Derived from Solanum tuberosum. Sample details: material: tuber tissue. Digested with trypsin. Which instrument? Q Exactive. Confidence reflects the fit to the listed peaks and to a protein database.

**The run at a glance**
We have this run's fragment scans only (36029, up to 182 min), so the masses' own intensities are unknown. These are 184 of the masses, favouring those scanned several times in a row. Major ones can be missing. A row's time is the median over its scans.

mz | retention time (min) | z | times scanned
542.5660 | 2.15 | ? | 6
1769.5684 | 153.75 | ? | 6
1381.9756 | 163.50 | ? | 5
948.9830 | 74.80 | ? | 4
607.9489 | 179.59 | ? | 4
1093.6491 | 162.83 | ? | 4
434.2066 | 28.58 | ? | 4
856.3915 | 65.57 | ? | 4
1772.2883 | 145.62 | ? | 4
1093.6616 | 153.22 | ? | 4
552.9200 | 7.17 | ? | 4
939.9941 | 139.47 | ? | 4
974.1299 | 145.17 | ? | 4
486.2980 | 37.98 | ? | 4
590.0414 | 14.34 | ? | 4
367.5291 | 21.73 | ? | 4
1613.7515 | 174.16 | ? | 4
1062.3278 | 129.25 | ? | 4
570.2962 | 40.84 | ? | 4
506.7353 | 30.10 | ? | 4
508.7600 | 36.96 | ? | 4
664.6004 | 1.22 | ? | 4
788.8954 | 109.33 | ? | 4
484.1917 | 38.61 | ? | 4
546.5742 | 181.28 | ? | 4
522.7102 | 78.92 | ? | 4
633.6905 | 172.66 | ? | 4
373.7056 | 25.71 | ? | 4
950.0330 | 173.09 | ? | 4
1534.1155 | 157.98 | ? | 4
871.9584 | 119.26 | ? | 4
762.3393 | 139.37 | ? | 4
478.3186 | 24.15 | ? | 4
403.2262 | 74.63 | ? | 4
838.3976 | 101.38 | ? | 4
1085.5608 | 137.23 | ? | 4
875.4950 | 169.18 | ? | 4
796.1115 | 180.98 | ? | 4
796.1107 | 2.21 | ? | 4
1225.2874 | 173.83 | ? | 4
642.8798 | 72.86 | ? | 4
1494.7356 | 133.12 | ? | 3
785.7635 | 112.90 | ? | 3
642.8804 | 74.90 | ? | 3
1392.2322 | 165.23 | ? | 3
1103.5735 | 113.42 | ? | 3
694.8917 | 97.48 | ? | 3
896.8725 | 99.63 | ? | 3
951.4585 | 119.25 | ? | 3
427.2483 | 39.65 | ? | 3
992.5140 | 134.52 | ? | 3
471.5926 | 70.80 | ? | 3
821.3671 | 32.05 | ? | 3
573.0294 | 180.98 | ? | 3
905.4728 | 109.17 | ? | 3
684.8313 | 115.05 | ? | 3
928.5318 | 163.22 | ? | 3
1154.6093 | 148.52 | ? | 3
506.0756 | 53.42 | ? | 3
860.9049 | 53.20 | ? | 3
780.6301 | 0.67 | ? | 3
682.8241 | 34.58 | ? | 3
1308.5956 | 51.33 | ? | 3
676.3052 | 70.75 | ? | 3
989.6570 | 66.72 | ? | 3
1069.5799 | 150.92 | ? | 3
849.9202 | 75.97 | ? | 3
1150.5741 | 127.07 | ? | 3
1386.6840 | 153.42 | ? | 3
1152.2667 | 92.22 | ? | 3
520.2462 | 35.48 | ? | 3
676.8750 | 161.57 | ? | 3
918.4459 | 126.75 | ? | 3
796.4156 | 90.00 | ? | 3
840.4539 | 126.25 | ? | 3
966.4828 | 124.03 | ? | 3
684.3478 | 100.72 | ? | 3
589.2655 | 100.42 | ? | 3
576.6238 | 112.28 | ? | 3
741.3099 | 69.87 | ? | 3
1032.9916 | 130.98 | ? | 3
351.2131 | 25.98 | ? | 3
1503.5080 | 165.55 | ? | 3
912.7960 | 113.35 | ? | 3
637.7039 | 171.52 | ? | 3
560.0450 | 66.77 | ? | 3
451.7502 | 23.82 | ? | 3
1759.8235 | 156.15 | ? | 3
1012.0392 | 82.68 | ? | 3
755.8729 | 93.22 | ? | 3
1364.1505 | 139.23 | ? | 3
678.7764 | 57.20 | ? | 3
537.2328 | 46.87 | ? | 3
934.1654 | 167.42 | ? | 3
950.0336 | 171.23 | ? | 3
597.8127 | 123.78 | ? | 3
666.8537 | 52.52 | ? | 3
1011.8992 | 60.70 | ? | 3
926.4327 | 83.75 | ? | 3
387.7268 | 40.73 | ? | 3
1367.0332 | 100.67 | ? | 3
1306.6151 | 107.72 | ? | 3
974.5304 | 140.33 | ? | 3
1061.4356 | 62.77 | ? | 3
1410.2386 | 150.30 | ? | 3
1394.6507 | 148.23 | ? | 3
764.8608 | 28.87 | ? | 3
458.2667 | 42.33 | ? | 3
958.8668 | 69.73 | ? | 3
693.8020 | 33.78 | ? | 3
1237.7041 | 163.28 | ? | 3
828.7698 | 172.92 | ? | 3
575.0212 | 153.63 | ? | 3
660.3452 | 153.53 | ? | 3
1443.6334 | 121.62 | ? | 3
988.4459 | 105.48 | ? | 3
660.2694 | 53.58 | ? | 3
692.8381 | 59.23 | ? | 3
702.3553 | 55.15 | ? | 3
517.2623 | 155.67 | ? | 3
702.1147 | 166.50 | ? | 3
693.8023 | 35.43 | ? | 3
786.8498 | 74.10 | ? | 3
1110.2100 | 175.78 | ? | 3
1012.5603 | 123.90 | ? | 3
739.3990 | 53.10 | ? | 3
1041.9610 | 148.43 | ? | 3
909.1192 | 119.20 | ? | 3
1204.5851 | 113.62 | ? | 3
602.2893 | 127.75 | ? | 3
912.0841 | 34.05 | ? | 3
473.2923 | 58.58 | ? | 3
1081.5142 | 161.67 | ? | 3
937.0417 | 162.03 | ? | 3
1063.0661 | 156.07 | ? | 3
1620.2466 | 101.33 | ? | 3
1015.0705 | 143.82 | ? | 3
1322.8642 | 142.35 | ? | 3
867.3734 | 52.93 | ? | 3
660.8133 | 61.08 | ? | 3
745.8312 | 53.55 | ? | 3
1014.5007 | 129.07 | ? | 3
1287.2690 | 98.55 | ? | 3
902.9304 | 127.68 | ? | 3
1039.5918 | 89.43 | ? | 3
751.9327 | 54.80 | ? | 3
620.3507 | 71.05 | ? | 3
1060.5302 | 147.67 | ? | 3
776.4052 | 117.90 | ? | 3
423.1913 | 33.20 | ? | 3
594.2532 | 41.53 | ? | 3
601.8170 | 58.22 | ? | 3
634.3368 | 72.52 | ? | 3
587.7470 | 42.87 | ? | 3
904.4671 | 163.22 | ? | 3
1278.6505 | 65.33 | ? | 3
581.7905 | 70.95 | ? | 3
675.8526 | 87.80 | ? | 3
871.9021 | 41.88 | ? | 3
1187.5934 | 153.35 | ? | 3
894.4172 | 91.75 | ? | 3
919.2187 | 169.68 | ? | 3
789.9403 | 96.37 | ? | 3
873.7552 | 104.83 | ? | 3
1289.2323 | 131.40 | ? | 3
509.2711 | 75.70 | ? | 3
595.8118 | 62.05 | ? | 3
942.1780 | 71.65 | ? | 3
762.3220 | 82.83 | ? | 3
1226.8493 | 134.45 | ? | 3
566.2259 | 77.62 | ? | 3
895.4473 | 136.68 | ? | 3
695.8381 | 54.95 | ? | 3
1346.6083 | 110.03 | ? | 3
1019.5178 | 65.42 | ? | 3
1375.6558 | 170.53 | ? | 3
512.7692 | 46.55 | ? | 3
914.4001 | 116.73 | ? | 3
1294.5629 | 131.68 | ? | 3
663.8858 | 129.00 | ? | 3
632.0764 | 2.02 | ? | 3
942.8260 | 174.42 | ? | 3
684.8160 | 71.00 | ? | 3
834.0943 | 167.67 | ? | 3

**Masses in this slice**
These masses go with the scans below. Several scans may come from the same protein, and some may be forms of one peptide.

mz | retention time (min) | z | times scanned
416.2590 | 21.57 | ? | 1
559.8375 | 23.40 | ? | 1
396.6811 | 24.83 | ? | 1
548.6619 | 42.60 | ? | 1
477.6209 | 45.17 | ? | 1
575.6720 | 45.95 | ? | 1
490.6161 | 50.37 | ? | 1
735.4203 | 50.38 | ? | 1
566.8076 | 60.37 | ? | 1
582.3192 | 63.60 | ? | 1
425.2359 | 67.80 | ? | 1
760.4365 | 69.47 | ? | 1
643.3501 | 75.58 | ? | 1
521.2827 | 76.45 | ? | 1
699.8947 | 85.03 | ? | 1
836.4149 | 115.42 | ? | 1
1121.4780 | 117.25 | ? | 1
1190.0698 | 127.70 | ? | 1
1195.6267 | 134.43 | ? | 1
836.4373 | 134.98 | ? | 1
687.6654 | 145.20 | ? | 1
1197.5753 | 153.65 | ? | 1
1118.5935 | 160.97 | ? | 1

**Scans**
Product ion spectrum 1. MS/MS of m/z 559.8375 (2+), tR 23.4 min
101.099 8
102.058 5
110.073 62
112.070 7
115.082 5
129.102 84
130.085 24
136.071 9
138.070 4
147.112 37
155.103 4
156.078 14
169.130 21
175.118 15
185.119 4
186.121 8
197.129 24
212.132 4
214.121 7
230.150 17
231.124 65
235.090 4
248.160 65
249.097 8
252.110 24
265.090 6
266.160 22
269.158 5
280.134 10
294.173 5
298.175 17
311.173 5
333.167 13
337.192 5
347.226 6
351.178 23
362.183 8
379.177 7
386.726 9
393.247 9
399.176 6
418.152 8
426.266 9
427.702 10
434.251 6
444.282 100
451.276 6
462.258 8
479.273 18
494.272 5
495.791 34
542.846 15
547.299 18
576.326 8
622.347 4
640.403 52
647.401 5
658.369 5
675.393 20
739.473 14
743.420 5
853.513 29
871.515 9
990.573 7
Potential peptides:
1. KHNVPVPVTK 99%
Protein: argininosuccinate synthase (KY290_023849, A0ABQ7UQR1)
Assigned peaks: 147.112 is y1; 248.160 is y2; 347.226 is y3; 444.282 is y4; 640.403 is y6; 739.473 is y7; 853.513 is y8; 990.573 is y9; 495.791 is y9 2+; 266.160 is b2; 479.273 is b4; 576.326 is b5; 675.393 is b6; 386.726 is b7 2+; 871.515 is b8; 129.102 is y1-H2O; 130.085 is y1-NH3; 230.150 is y2-H2O; 426.266 is y4-H2O; 658.369 is b6-NH3; 451.276 is a4; 647.401 is a6; 197.129 is internal-VP; 214.121 is internal-NV; 252.110 is internal-HN; 298.175 is internal-PVT; 311.173 is internal-NVP; 351.178 is internal-HNV; 393.247 is internal-VPVP; 110.073 is imm(H)

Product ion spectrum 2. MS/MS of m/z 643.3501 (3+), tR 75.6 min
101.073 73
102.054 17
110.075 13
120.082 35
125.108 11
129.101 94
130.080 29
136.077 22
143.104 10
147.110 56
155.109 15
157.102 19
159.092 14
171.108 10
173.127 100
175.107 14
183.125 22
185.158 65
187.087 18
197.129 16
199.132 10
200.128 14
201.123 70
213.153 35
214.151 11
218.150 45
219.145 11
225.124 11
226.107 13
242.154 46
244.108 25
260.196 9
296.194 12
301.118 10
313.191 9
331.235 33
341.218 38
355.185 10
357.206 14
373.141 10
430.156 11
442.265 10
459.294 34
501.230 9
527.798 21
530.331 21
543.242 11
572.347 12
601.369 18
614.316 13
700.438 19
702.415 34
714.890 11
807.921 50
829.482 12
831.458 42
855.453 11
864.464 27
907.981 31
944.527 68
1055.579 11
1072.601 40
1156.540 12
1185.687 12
Potential peptides:
1. LSLGENELKDEGAIQIAK 98%
Protein: Ran GTPase activating protein 2 (RanGAP2, I7JP35)
Assigned peaks: 218.150 is y2; 331.235 is y3; 459.294 is y4; 700.438 is y7; 829.482 is y8; 1072.601 is y10; 1185.687 is y11; 714.890 is y13 2+; 807.921 is y15 2+; 864.464 is y16 2+; 907.981 is y17 2+; 201.123 is b2; 614.316 is b6; 129.101 is y1-H2O; 442.265 is y4-NH3; 1055.579 is y10-NH3; 527.798 is y10-H2O 2+; 855.453 is y16-H2O 2+; 296.194 is b3-H2O; 173.127 is a2; 313.191 is internal-AIQ; 430.156 is internal-GENE; 102.054 is imm(E)
Looks chimeric with: VLQLETAAGAAIK (2+, m/z 642.88): 260.196 is y2; 341.218 is b3; 530.331 is y6; 601.369 is y7; 702.415 is y8; 831.458 is y9

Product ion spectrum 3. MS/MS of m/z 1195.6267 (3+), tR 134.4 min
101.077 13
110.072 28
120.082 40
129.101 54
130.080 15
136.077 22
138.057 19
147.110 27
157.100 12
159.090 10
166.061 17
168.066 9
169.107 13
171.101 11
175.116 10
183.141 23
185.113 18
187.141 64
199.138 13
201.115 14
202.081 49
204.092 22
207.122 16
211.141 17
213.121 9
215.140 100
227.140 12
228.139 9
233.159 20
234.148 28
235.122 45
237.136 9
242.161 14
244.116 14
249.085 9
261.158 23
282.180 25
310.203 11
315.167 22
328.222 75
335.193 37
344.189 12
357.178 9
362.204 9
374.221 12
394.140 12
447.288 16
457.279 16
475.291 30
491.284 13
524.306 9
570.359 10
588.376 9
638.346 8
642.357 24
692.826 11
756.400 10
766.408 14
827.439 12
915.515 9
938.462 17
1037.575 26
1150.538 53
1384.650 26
Potential peptides:
1. TLLFLQDNGSLKPLAIELSFPHPDGDQFGVTSK 90%
Protein: Linoleate 9S-lipoxygenase 1 (LOX1.1, P37831)
Assigned peaks: 147.110 is y1; 234.148 is y2; 335.193 is y3; 491.284 is y5; 638.346 is y6; 766.408 is y7; 938.462 is y9; 1150.538 is y11; 1384.650 is y13; 692.826 is y13 2+; 215.140 is b2; 328.222 is b3; 475.291 is b4; 588.376 is b5; 129.101 is y1-H2O; 237.136 is y5-H2O 2+; 457.279 is b4-H2O; 570.359 is b5-H2O; 187.141 is a2; 261.158 is internal-LF; 282.180 is internal-PLA; 357.178 is internal-LQD; 524.306 is internal-PLAIE; 110.072 is imm(H); 120.082 is imm(F)

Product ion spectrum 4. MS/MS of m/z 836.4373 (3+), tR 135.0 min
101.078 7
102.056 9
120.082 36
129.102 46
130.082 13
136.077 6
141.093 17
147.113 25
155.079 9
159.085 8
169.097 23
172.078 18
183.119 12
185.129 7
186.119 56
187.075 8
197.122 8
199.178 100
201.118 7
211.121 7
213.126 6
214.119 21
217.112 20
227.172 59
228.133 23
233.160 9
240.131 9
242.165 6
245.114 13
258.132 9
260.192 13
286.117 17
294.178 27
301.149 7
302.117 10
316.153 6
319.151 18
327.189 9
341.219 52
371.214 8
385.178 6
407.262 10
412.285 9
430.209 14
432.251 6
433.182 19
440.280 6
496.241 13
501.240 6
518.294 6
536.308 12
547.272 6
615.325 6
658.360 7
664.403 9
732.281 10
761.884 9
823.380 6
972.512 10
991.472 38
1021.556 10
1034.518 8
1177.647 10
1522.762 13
Potential peptides:
1. LLNVNGNFISEEGVDELKEIFK 99%
Protein: Ran GTPase activating protein 2 (RanGAP2, I7JP35)
Assigned peaks: 147.113 is y1; 294.178 is y2; 407.262 is y3; 536.308 is y4; 664.403 is y5; 1021.556 is y8; 1177.647 is y10; 1522.762 is y13; 761.884 is y13 2+; 1034.518 is y18 2+; 227.172 is b2; 341.219 is b3; 129.102 is y1-H2O; 518.294 is y4-H2O; 199.178 is a2; 286.117 is internal-NGN; 433.182 is internal-NGNF; 102.056 is imm(E); 120.082 is imm(F)

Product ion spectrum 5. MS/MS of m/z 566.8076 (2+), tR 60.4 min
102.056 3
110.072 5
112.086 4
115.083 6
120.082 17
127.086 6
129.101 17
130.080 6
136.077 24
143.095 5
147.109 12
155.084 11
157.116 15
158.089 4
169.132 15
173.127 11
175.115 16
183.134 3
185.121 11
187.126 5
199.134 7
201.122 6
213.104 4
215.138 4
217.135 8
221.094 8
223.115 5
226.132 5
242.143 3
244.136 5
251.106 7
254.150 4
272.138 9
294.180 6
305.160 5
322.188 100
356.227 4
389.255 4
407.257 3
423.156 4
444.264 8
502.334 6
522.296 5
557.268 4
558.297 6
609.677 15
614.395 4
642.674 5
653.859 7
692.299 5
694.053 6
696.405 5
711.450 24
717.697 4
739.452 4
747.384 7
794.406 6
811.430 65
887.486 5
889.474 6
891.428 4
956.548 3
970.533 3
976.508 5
Potential peptides:
1. RSPLLEDFR 95%
Protein: Ran GTPase activating protein 2 (RanGAP2, I7JP35)
Assigned peaks: 322.188 is y2; 889.474 is y7; 976.508 is y8; 244.136 is b2; 696.405 is b6; 811.430 is b7; 305.160 is y2-NH3; 226.132 is b2-H2O; 794.406 is b7-NH3; 558.297 is parent-NH3 2+; 102.056 is imm(E); 112.086 is imm(R-NH3); 120.082 is imm(F)

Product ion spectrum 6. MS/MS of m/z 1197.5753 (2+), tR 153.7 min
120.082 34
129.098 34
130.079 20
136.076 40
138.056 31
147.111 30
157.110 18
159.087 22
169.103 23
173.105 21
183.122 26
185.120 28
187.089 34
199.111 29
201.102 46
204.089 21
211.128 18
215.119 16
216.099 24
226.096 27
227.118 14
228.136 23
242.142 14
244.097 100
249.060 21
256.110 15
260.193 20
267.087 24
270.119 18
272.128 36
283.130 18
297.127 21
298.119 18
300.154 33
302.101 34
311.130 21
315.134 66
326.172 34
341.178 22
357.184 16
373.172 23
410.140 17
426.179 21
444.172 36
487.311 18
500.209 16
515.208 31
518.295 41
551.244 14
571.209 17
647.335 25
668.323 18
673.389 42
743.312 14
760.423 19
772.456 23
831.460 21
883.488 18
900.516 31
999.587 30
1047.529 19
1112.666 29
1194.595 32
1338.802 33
Potential peptides:
1. NEAEALDVMNIFSEALEGSNLK 99%
Protein: Ran GTPase activating protein 2 (RanGAP2, I7JP35)
Assigned peaks: 147.111 is y1; 260.193 is y2; 518.295 is y5; 647.335 is y6; 760.423 is y7; 831.460 is y8; 1047.529 is y10; 1194.595 is y11; 244.097 is b2; 315.134 is b3; 444.172 is b4; 515.208 is b5; 743.312 is b7; 216.099 is a2; 300.154 is internal-ALD; 120.082 is imm(F)

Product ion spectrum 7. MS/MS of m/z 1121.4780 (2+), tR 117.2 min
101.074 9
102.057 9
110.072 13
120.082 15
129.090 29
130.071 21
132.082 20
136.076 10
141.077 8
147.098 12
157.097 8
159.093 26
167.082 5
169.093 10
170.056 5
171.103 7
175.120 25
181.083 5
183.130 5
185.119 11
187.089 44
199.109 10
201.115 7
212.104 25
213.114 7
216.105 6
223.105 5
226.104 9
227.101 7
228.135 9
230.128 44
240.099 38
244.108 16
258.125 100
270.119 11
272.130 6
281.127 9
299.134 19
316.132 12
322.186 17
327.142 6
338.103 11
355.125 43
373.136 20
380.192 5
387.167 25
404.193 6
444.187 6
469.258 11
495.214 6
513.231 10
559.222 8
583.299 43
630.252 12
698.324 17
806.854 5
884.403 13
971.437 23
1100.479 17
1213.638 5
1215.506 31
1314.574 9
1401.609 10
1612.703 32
Potential peptides:
1. AWEQDPNSVDESWDNFFR 99%
Protein: 2-oxoglutarate dehydrogenase, mitochondrial (LOC102603826, M1C5X7)
Assigned peaks: 175.120 is y1; 322.186 is y2; 469.258 is y3; 583.299 is y4; 698.324 is y5; 884.403 is y6; 971.437 is y7; 1100.479 is y8; 1215.506 is y9; 1314.574 is y10; 1401.609 is y11; 1612.703 is y13; 806.854 is y13 2+; 258.125 is b2; 387.167 is b3; 630.252 is b5; 230.128 is a2; 212.104 is internal-PN; 299.134 is internal-PNS; 316.132 is internal-WE; 355.125 is internal-EQD-H2O; 373.136 is internal-EQD; 444.187 is internal-WEQ; 513.231 is internal-PNSVD; 120.082 is imm(F); 159.093 is imm(W)

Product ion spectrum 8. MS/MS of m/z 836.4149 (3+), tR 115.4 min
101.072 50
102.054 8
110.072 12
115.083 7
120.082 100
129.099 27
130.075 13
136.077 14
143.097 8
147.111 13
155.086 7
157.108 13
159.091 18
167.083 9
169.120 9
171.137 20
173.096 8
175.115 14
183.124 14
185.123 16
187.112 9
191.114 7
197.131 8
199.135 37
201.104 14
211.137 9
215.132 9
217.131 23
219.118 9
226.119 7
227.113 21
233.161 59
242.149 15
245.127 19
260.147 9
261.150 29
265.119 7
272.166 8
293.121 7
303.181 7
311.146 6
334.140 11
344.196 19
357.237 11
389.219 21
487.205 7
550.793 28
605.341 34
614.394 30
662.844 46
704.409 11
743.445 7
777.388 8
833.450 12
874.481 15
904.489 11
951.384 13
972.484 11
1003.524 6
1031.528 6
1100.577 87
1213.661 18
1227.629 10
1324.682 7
Potential peptides:
1. FLQMSDDNPFVIPEMEPTLRK 90%
Protein: 2-oxoglutarate dehydrogenase, mitochondrial (LOC102603826, M1C5X7)
Assigned peaks: 147.111 is y1; 614.394 is y5; 743.445 is y6; 874.481 is y7; 1003.524 is y8; 1100.577 is y9; 550.793 is y9 2+; 1213.661 is y10; 389.219 is b3; 951.384 is b8; 233.161 is a2; 344.196 is internal-PFV; 101.072 is imm(Q); 102.054 is imm(E); 120.082 is imm(F)

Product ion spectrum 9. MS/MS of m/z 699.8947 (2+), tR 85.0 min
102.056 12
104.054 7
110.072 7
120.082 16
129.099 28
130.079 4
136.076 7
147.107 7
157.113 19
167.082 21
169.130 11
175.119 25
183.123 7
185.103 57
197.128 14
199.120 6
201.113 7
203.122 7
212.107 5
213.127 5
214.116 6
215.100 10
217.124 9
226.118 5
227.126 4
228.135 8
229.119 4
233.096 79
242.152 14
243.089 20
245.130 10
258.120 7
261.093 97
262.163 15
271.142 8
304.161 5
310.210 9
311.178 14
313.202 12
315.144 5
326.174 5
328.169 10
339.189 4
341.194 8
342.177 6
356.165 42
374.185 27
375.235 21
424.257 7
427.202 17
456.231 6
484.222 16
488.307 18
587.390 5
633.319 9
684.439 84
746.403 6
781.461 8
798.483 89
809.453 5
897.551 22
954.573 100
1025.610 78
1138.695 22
Potential peptides:
1. EMLAGVNPVIISR 99%
Protein: Linoleate 9S-lipoxygenase 1 (LOX1.1, P37831) (or a close relative)
Assigned peaks: 175.119 is y1; 375.235 is y3; 587.390 is y5; 684.439 is y6; 798.483 is y7; 897.551 is y8; 954.573 is y9; 1025.610 is y10; 1138.695 is y11; 261.093 is b2; 781.461 is y7-NH3; 356.165 is b3-H2O; 427.202 is b4-H2O; 484.222 is b5-H2O; 102.056 is a1; 233.096 is a2; 197.128 is internal-PV; 228.135 is internal-AGV; 242.152 is internal-LAG; 245.130 is internal-ML; 271.142 is internal-GVN; 310.210 is internal-PVI; 342.177 is internal-AGVN; 424.257 is internal-NPVI; 104.054 is imm(M)

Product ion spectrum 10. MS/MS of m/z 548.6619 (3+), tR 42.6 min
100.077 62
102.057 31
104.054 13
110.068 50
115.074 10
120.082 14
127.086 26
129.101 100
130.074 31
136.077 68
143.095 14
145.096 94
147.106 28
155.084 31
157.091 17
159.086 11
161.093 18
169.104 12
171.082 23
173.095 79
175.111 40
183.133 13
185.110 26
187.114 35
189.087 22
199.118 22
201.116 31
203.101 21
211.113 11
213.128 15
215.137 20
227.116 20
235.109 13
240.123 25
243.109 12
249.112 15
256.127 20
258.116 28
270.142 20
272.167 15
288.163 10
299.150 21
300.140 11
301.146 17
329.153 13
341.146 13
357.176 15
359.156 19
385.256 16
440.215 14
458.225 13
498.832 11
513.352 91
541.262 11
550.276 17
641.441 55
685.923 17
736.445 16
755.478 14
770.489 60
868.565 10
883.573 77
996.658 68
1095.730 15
Potential peptides:
1. ATTSSTVILEKPLRK 99%
Protein: argininosuccinate synthase (KY290_023849, A0ABQ7UQR1)
Assigned peaks: 513.352 is y4; 641.441 is y5; 770.489 is y6; 883.573 is y7; 996.658 is y8; 498.832 is y8 2+; 1095.730 is y9; 685.923 is y12 2+; 736.445 is y13 2+; 129.101 is y1-H2O; 155.084 is b2-H2O; 256.127 is b3-H2O; 145.096 is a2; 102.057 is imm(E)

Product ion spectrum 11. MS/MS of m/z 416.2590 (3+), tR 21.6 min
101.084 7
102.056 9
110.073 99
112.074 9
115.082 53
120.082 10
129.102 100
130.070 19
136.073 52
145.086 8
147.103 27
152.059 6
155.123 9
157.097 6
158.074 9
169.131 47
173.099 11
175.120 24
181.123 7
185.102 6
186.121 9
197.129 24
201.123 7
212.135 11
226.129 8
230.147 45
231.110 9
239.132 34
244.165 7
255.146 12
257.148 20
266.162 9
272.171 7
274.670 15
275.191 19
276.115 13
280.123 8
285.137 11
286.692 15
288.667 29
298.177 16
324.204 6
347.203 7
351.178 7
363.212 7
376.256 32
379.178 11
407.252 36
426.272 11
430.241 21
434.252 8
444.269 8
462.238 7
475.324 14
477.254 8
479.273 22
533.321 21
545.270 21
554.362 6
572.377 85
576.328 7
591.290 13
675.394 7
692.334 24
Relative to scan 1, the neutral mass is about 128.09 Da heavier. The peaks in common include that scan's b2, b4, b5 and b6. Shifted by that mass: that scan's y2 to 376.256 (y3 here), y3 to 475.324 (y4 here), y4 to 572.377 (y5 here).
Potential peptides:
1. KHNVPVPVTKK 99%
Protein: argininosuccinate synthase (KY290_023849, A0ABQ7UQR1)
Assigned peaks: 376.256 is y3; 475.324 is y4; 572.377 is y5; 286.692 is y5 2+; 266.162 is b2; 479.273 is b4; 576.328 is b5; 288.667 is b5 2+; 675.394 is b6; 129.102 is y1-H2O; 554.362 is y5-H2O; 298.177 is internal-PVT; 351.178 is internal-HNV; 426.272 is internal-PVTK; 110.073 is imm(H)

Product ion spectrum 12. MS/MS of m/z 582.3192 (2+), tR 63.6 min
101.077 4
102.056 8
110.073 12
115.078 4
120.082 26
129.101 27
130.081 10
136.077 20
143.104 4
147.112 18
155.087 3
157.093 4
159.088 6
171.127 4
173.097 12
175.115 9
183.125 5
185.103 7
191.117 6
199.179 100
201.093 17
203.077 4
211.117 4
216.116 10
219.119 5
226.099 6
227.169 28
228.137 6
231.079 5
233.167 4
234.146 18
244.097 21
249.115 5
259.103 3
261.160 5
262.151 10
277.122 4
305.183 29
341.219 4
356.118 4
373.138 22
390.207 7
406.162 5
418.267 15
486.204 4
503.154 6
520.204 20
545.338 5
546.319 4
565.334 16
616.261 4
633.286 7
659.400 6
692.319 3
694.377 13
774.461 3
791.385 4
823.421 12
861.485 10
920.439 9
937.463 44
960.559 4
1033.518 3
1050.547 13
Potential peptides:
1. ILNEEFIASK 99%
Protein: 2-oxoglutarate dehydrogenase, mitochondrial (LOC102603826, M1C5X7)
Assigned peaks: 147.112 is y1; 234.146 is y2; 305.183 is y3; 418.267 is y4; 565.334 is y5; 694.377 is y6; 823.421 is y7; 937.463 is y8; 1050.547 is y9; 341.219 is b3; 129.101 is y1-H2O; 920.439 is y8-NH3; 1033.518 is y9-NH3; 199.179 is a2; 233.167 is internal-FI-CO; 261.160 is internal-FI; 373.138 is internal-NEE; 406.162 is internal-EEF; 520.204 is internal-NEEF; 102.056 is imm(E); 120.082 is imm(F)

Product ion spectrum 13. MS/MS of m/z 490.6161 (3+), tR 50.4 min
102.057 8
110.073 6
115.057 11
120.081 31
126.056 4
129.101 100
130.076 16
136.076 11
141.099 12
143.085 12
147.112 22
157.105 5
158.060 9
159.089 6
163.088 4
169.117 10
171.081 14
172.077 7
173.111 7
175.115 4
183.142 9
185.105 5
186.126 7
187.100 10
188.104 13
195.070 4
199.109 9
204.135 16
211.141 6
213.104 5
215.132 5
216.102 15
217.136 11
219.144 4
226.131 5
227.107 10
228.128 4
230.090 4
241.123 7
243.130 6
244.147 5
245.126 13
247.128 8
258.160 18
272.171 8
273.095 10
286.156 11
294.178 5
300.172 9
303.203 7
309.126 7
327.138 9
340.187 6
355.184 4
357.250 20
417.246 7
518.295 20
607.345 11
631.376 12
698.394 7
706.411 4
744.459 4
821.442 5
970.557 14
Potential peptides:
1. NTGVKPEILTNVGK 99%
Protein: 2-oxoglutarate dehydrogenase, mitochondrial (LOC102603826, M1C5X7)
Assigned peaks: 147.112 is y1; 204.135 is y2; 303.203 is y3; 417.246 is y4; 518.295 is y5; 631.376 is y6; 744.459 is y7; 970.557 is y9; 186.126 is y2-H2O; 355.184 is b7-NH3 2+; 188.104 is a2; 245.126 is a3; 340.187 is internal-PEI

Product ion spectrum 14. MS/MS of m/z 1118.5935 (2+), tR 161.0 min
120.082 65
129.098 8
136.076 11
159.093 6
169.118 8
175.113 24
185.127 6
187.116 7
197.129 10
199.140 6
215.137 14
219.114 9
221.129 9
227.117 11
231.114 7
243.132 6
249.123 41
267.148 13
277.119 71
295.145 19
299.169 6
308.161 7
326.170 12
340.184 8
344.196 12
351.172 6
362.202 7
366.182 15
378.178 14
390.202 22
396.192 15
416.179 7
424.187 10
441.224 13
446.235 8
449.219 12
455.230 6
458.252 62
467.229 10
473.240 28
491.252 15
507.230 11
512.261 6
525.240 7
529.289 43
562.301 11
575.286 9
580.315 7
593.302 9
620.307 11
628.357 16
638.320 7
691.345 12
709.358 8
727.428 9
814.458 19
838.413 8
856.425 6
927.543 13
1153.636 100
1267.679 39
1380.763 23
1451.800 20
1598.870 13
Potential peptides:
1. FELTFFALNPELSVVAPWR 99%
Protein: argininosuccinate synthase (KY290_023849, A0ABQ7UQR1)
Assigned peaks: 458.252 is y3; 529.289 is y4; 628.357 is y5; 727.428 is y6; 814.458 is y7; 927.543 is y8; 1153.636 is y10; 1267.679 is y11; 1380.763 is y12; 1451.800 is y13; 1598.870 is y14; 277.119 is b2; 390.202 is b3; 491.252 is b4; 638.320 is b5; 856.425 is b7; 441.224 is y3-NH3; 512.261 is y4-NH3; 473.240 is b4-H2O; 620.307 is b5-H2O; 838.413 is b7-H2O; 249.123 is a2; 185.127 is internal-AL; 197.129 is internal-LT-H2O; 215.137 is internal-LT; 219.114 is internal-FA; 267.148 is internal-FF-CO; 295.145 is internal-FF; 299.169 is internal-ALN; 340.184 is internal-PEL; 366.182 is internal-FFA; 396.192 is internal-TFF; 467.229 is internal-TFFA; 120.082 is imm(F); 159.093 is imm(W)

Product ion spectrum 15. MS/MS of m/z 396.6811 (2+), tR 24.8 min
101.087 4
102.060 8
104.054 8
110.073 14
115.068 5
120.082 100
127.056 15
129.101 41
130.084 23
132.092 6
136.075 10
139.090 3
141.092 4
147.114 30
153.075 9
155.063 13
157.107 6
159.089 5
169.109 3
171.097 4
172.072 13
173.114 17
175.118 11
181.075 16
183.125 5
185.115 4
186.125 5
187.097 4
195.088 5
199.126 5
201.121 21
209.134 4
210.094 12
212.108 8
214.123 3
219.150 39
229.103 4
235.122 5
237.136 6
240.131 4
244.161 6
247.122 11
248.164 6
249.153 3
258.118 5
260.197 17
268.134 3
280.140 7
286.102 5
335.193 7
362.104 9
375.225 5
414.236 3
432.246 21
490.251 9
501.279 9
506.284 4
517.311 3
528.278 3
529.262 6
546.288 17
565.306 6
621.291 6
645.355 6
Potential peptides:
1. GNMDDIK 90%
Protein: 2-oxoglutarate dehydrogenase, mitochondrial (LOC102603826, M1C5X7)
Assigned peaks: 147.114 is y1; 260.197 is y2; 375.225 is y3; 490.251 is y4; 621.291 is y5; 172.072 is b2; 129.101 is y1-H2O; 104.054 is imm(M)

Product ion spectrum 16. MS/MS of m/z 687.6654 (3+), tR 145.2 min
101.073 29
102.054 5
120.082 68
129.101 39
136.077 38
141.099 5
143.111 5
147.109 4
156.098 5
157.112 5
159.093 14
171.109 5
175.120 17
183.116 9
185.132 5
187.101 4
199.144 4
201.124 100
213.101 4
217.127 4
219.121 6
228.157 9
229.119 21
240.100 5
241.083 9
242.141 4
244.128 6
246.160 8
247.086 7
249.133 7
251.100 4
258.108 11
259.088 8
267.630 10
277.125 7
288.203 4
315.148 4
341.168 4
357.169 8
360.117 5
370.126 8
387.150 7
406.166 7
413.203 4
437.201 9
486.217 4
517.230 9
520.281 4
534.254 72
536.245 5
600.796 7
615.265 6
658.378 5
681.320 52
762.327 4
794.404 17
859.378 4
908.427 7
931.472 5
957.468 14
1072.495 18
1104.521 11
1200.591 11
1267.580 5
Potential peptides:
1. DLQEEFVKDYIFPC(+45.99)LR 99%
Protein: argininosuccinate synthase (KY290_023849, A0ABQ7UQR1)
Assigned peaks: 175.120 is y1; 288.203 is y2; 437.201 is y3; 534.254 is y4; 267.630 is y4 2+; 681.320 is y5; 341.168 is y5 2+; 794.404 is y6; 957.468 is y7; 1072.495 is y8; 1200.591 is y9; 600.796 is y9 2+; 229.119 is b2; 486.217 is b4; 615.265 is b5; 762.327 is b6; 1104.521 is b9; 1267.580 is b10; 517.230 is y4-NH3; 908.427 is y14-NH3 2+; 201.124 is a2; 240.100 is internal-QE-H2O; 244.128 is internal-KD; 258.108 is internal-QE; 387.150 is internal-QEE; 102.054 is imm(E); 120.082 is imm(F); 136.077 is imm(Y)

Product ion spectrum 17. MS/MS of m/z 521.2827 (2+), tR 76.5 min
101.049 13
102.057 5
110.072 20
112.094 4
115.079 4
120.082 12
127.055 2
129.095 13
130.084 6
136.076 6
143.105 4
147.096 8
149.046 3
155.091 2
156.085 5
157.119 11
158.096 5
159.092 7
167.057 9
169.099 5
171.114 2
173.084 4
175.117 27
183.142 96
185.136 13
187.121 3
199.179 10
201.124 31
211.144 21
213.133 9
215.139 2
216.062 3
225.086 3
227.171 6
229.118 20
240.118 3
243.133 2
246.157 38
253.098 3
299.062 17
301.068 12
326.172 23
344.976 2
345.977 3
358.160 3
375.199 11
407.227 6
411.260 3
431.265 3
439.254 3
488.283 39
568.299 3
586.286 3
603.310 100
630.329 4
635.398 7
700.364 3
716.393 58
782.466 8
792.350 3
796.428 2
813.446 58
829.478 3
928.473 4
Potential peptides:
1. LDPLDLEAR 99%
Protein: 2-oxoglutarate dehydrogenase, mitochondrial (LOC102603826, M1C5X7)
Assigned peaks: 175.117 is y1; 246.157 is y2; 375.199 is y3; 488.283 is y4; 603.310 is y5; 716.393 is y6; 813.446 is y7; 407.227 is y7 2+; 928.473 is y8; 229.118 is b2; 326.172 is b3; 439.254 is b4; 586.286 is y5-NH3; 201.124 is a2; 411.260 is a4; 211.144 is internal-PL; 215.139 is internal-LE-CO; 243.133 is internal-LE; 358.160 is internal-DLE; 568.299 is internal-PLDLE

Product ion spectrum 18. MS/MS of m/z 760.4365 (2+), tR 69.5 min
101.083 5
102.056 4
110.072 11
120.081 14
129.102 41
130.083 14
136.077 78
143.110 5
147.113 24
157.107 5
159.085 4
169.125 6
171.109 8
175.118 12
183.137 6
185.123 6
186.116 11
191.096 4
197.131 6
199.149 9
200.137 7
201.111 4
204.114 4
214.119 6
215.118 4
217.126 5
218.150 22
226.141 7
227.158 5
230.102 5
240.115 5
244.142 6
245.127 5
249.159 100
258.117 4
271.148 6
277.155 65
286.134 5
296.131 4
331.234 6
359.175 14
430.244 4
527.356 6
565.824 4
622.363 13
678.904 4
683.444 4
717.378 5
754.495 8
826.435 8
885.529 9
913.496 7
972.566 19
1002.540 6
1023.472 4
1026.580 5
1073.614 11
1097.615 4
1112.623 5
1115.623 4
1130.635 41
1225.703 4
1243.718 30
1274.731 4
Potential peptides:
1. YLLGTSMARPVIAK 99%
Protein: argininosuccinate synthase (KY290_023849, A0ABQ7UQR1)
Assigned peaks: 147.113 is y1; 218.150 is y2; 331.234 is y3; 527.356 is y5; 754.495 is y7; 885.529 is y8; 972.566 is y9; 1073.614 is y10; 1130.635 is y11; 565.824 is y11 2+; 1243.718 is y12; 622.363 is y12 2+; 678.904 is y13 2+; 277.155 is b2; 129.102 is y1-H2O; 1112.623 is y11-H2O; 1225.703 is y12-H2O; 249.159 is a2; 136.077 is imm(Y)

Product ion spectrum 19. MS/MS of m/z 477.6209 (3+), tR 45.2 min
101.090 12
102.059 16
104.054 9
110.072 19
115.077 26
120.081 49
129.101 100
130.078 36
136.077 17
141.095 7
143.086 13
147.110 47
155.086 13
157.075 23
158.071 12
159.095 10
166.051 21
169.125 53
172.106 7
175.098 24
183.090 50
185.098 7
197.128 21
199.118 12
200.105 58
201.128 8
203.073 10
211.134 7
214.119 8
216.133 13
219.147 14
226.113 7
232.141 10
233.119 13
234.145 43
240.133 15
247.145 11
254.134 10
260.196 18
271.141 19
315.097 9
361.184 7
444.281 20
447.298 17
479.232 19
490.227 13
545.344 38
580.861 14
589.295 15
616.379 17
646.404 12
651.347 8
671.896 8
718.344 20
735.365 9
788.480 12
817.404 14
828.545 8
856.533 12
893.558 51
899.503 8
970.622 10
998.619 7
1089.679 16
Potential peptides:
1. AQAAPVPRPVPLSK 99%
Protein: 2-oxoglutarate dehydrogenase, mitochondrial (LOC102603826, M1C5X7)
Assigned peaks: 147.110 is y1; 234.145 is y2; 444.281 is y4; 893.558 is y8; 1089.679 is y10; 545.344 is y10 2+; 580.861 is y11 2+; 616.379 is y12 2+; 200.105 is b2; 271.141 is b3; 129.101 is y1-H2O; 216.133 is y2-H2O; 671.896 is y13-NH3 2+; 172.106 is a2; 240.133 is internal-AAP; 646.404 is internal-PVPRPV

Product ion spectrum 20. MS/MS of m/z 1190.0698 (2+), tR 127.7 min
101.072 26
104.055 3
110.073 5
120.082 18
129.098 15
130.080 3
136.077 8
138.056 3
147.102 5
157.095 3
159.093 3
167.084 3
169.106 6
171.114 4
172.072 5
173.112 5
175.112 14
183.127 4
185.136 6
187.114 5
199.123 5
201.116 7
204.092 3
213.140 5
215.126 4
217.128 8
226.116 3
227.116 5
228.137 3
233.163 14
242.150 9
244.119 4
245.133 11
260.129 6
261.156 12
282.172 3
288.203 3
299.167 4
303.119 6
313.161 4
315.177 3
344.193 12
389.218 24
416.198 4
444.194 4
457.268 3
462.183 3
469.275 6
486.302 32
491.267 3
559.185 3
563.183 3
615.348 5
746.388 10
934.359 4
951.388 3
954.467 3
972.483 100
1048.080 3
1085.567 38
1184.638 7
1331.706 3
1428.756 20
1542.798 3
Relative to scan 8, this peptide measures about 128.10 Da lighter. The peaks in common include that scan's b3 and b8. Moved by the same mass: scan 8's y5 to 486.302 (y4 here), y6 to 615.348 (y5 here), y7 to 746.388 (y6 here), y9 to 972.483 (y8 here), y10 to 1085.567 (y9 here).
Potential peptides:
1. FLQMSDDNPFVIPEMEPTLR 99%
Protein: 2-oxoglutarate dehydrogenase, mitochondrial (LOC102603826, M1C5X7)
Assigned peaks: 288.203 is y2; 486.302 is y4; 615.348 is y5; 746.388 is y6; 972.483 is y8; 1085.567 is y9; 1184.638 is y10; 1331.706 is y11; 1428.756 is y12; 1542.798 is y13; 389.218 is b3; 951.388 is b8; 469.275 is y4-NH3; 954.467 is y8-H2O; 934.359 is b8-NH3; 233.163 is a2; 242.150 is internal-LQ; 101.072 is imm(Q); 104.055 is imm(M); 120.082 is imm(F)

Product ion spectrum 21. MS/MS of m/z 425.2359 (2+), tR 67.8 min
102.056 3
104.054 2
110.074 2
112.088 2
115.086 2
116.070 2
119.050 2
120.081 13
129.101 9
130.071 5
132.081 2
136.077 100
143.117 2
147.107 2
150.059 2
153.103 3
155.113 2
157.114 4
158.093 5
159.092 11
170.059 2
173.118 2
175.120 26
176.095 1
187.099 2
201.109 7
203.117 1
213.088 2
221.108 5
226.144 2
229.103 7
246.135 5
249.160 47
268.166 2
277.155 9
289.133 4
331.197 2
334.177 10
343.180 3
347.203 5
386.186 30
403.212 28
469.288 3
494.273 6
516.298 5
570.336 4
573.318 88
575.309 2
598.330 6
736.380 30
Potential peptides:
1. LYGLPMR 98%
Protein: argininosuccinate synthase (KY290_023849, A0ABQ7UQR1)
Assigned peaks: 175.120 is y1; 403.212 is y3; 516.298 is y4; 573.318 is y5; 736.380 is y6; 277.155 is b2; 334.177 is b3; 158.093 is y1-NH3; 289.133 is y2-NH3; 386.186 is y3-NH3; 249.160 is a2; 229.103 is internal-PM; 268.166 is internal-GLP; 104.054 is imm(M); 112.088 is imm(R-NH3); 136.077 is imm(Y)

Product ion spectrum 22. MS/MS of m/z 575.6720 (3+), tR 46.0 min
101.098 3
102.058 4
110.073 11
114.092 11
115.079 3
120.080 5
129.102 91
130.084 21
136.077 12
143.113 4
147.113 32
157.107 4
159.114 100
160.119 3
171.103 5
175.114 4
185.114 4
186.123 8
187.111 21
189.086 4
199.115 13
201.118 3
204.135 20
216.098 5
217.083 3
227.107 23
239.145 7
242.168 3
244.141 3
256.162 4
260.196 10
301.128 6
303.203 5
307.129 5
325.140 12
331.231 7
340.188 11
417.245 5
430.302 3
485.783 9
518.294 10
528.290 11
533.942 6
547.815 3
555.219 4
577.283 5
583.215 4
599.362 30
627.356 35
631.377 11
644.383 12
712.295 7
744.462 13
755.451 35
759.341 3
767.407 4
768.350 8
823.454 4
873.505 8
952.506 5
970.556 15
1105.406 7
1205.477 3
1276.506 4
Relative to scan 13, the neutral mass is about 255.17 Da heavier. Shared peaks include scan 13's y1, y2, y3, y4, y5, y6, y7 and y9.
Potential peptides:
1. VRNTGVKPEILTNVGK 99%
Protein: 2-oxoglutarate dehydrogenase, mitochondrial (LOC102603826, M1C5X7)
Assigned peaks: 147.113 is y1; 204.135 is y2; 303.203 is y3; 417.245 is y4; 518.294 is y5; 631.377 is y6; 744.462 is y7; 873.505 is y8; 970.556 is y9; 485.783 is y9 2+; 599.362 is y11 2+; 528.290 is b5; 627.356 is b6; 755.451 is b7; 547.815 is b10 2+; 129.102 is y1-H2O; 130.084 is y1-NH3; 186.123 is y2-H2O; 187.111 is y2-NH3; 120.080 is b2-NH3 2+; 340.188 is internal-PEI

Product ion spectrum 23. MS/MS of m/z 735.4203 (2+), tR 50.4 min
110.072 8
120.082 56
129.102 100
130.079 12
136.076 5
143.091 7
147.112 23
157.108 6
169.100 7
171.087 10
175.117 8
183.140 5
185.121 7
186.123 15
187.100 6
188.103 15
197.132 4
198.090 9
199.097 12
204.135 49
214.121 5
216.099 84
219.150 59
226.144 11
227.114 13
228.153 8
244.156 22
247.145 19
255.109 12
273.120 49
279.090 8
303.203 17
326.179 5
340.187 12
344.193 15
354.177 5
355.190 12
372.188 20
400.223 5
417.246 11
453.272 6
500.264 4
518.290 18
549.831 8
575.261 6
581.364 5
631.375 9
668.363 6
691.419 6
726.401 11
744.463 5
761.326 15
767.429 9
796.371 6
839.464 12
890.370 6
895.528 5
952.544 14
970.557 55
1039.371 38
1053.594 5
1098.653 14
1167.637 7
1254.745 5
The same neutral mass as scan 13, in a different charge state and at about the same time. Recurring here: that scan's y1, y2, y3, y4, y5, y6, y7 and y9.
Potential peptides:
1. NTGVKPEILTNVGK 99%
Protein: 2-oxoglutarate dehydrogenase, mitochondrial (LOC102603826, M1C5X7)
Assigned peaks: 147.112 is y1; 204.135 is y2; 303.203 is y3; 417.246 is y4; 518.290 is y5; 631.375 is y6; 744.463 is y7; 970.557 is y9; 1098.653 is y10; 549.831 is y10 2+; 1254.745 is y12; 216.099 is b2; 273.120 is b3; 372.188 is b4; 839.464 is b8; 952.544 is b9; 1053.594 is b10; 1167.637 is b11; 129.102 is y1-H2O; 186.123 is y2-H2O; 400.223 is y4-NH3; 198.090 is b2-H2O; 255.109 is b3-H2O; 354.177 is b4-H2O; 188.103 is a2; 344.193 is a4; 214.121 is internal-NV; 340.187 is internal-PEI; 453.272 is internal-PEIL; 668.363 is internal-PEILTN

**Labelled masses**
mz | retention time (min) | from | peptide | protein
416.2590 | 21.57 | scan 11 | KHNVPVPVTKK | argininosuccinate synthase (A0ABQ7UQR1)
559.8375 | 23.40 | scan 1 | KHNVPVPVTK | argininosuccinate synthase (A0ABQ7UQR1)
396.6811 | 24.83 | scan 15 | GNMDDIK | 2-oxoglutarate dehydrogenase, mitochondrial (M1C5X7)
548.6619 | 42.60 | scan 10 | ATTSSTVILEKPLRK | argininosuccinate synthase (A0ABQ7UQR1)
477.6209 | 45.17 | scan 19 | AQAAPVPRPVPLSK | 2-oxoglutarate dehydrogenase, mitochondrial (M1C5X7)
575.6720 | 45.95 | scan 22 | VRNTGVKPEILTNVGK | 2-oxoglutarate dehydrogenase, mitochondrial (M1C5X7)
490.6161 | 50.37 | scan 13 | NTGVKPEILTNVGK | 2-oxoglutarate dehydrogenase, mitochondrial (M1C5X7)
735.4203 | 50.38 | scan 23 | NTGVKPEILTNVGK | 2-oxoglutarate dehydrogenase, mitochondrial (M1C5X7)
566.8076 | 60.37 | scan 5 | RSPLLEDFR | RanGAP2
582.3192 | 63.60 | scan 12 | ILNEEFIASK | 2-oxoglutarate dehydrogenase, mitochondrial (M1C5X7)
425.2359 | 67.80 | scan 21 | LYGLPMR | argininosuccinate synthase (A0ABQ7UQR1)
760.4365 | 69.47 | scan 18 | YLLGTSMARPVIAK | argininosuccinate synthase (A0ABQ7UQR1)
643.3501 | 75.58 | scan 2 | LSLGENELKDEGAIQIAK | RanGAP2
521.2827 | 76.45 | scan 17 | LDPLDLEAR | 2-oxoglutarate dehydrogenase, mitochondrial (M1C5X7)
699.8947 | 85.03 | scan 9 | EMLAGVNPVIISR | LOX1.1 (or a close relative)
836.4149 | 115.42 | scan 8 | FLQMSDDNPFVIPEMEPTLRK | 2-oxoglutarate dehydrogenase, mitochondrial (M1C5X7)
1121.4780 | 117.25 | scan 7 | AWEQDPNSVDESWDNFFR | 2-oxoglutarate dehydrogenase, mitochondrial (M1C5X7)
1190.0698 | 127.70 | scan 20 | FLQMSDDNPFVIPEMEPTLR | 2-oxoglutarate dehydrogenase, mitochondrial (M1C5X7)
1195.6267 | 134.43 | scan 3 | TLLFLQDNGSLKPLAIELSFPHPDGDQFGVTSK | LOX1.1
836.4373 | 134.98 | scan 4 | LLNVNGNFISEEGVDELKEIFK | RanGAP2
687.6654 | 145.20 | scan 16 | DLQEEFVKDYIFPC(+45.99)LR | argininosuccinate synthase (A0ABQ7UQR1)
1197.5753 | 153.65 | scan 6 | NEAEALDVMNIFSEALEGSNLK | RanGAP2
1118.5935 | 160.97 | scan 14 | FELTFFALNPELSVVAPWR | argininosuccinate synthase (A0ABQ7UQR1)

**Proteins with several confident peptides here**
- Scans 1, 10, 11, 14, 16, 18 and 21: 7 peptides of argininosuccinate synthase (KY290_023849, A0ABQ7UQR1). These scans cover residues 80-94, 157-172, 181-194, 222-240, 256-266 and 479-485 of its 494 residues.
- Scans 2, 4, 5 and 6: 4 peptides of Ran GTPase activating protein 2 (RanGAP2, I7JP35). These scans cover residues 196-217, 296-304, 416-433 and 471-492 of its 553 residues.
- Scans 3 and 9: 2 peptides of Linoleate 9S-lipoxygenase 1 (LOX1.1, P37831). These scans cover residues 371-383 and 456-488 of its 861 residues. 1 of the peptides could also come from a close relative.
- Scans 7, 8, 12, 13, 15, 17, 19, 20, 22 and 23: 9 peptides of 2-oxoglutarate dehydrogenase, mitochondrial (LOC102603826, M1C5X7). These scans cover residues 48-61, 81-98, 138-146, 553-562, 588-603, 783-803 and 975-981 of its 1019 residues.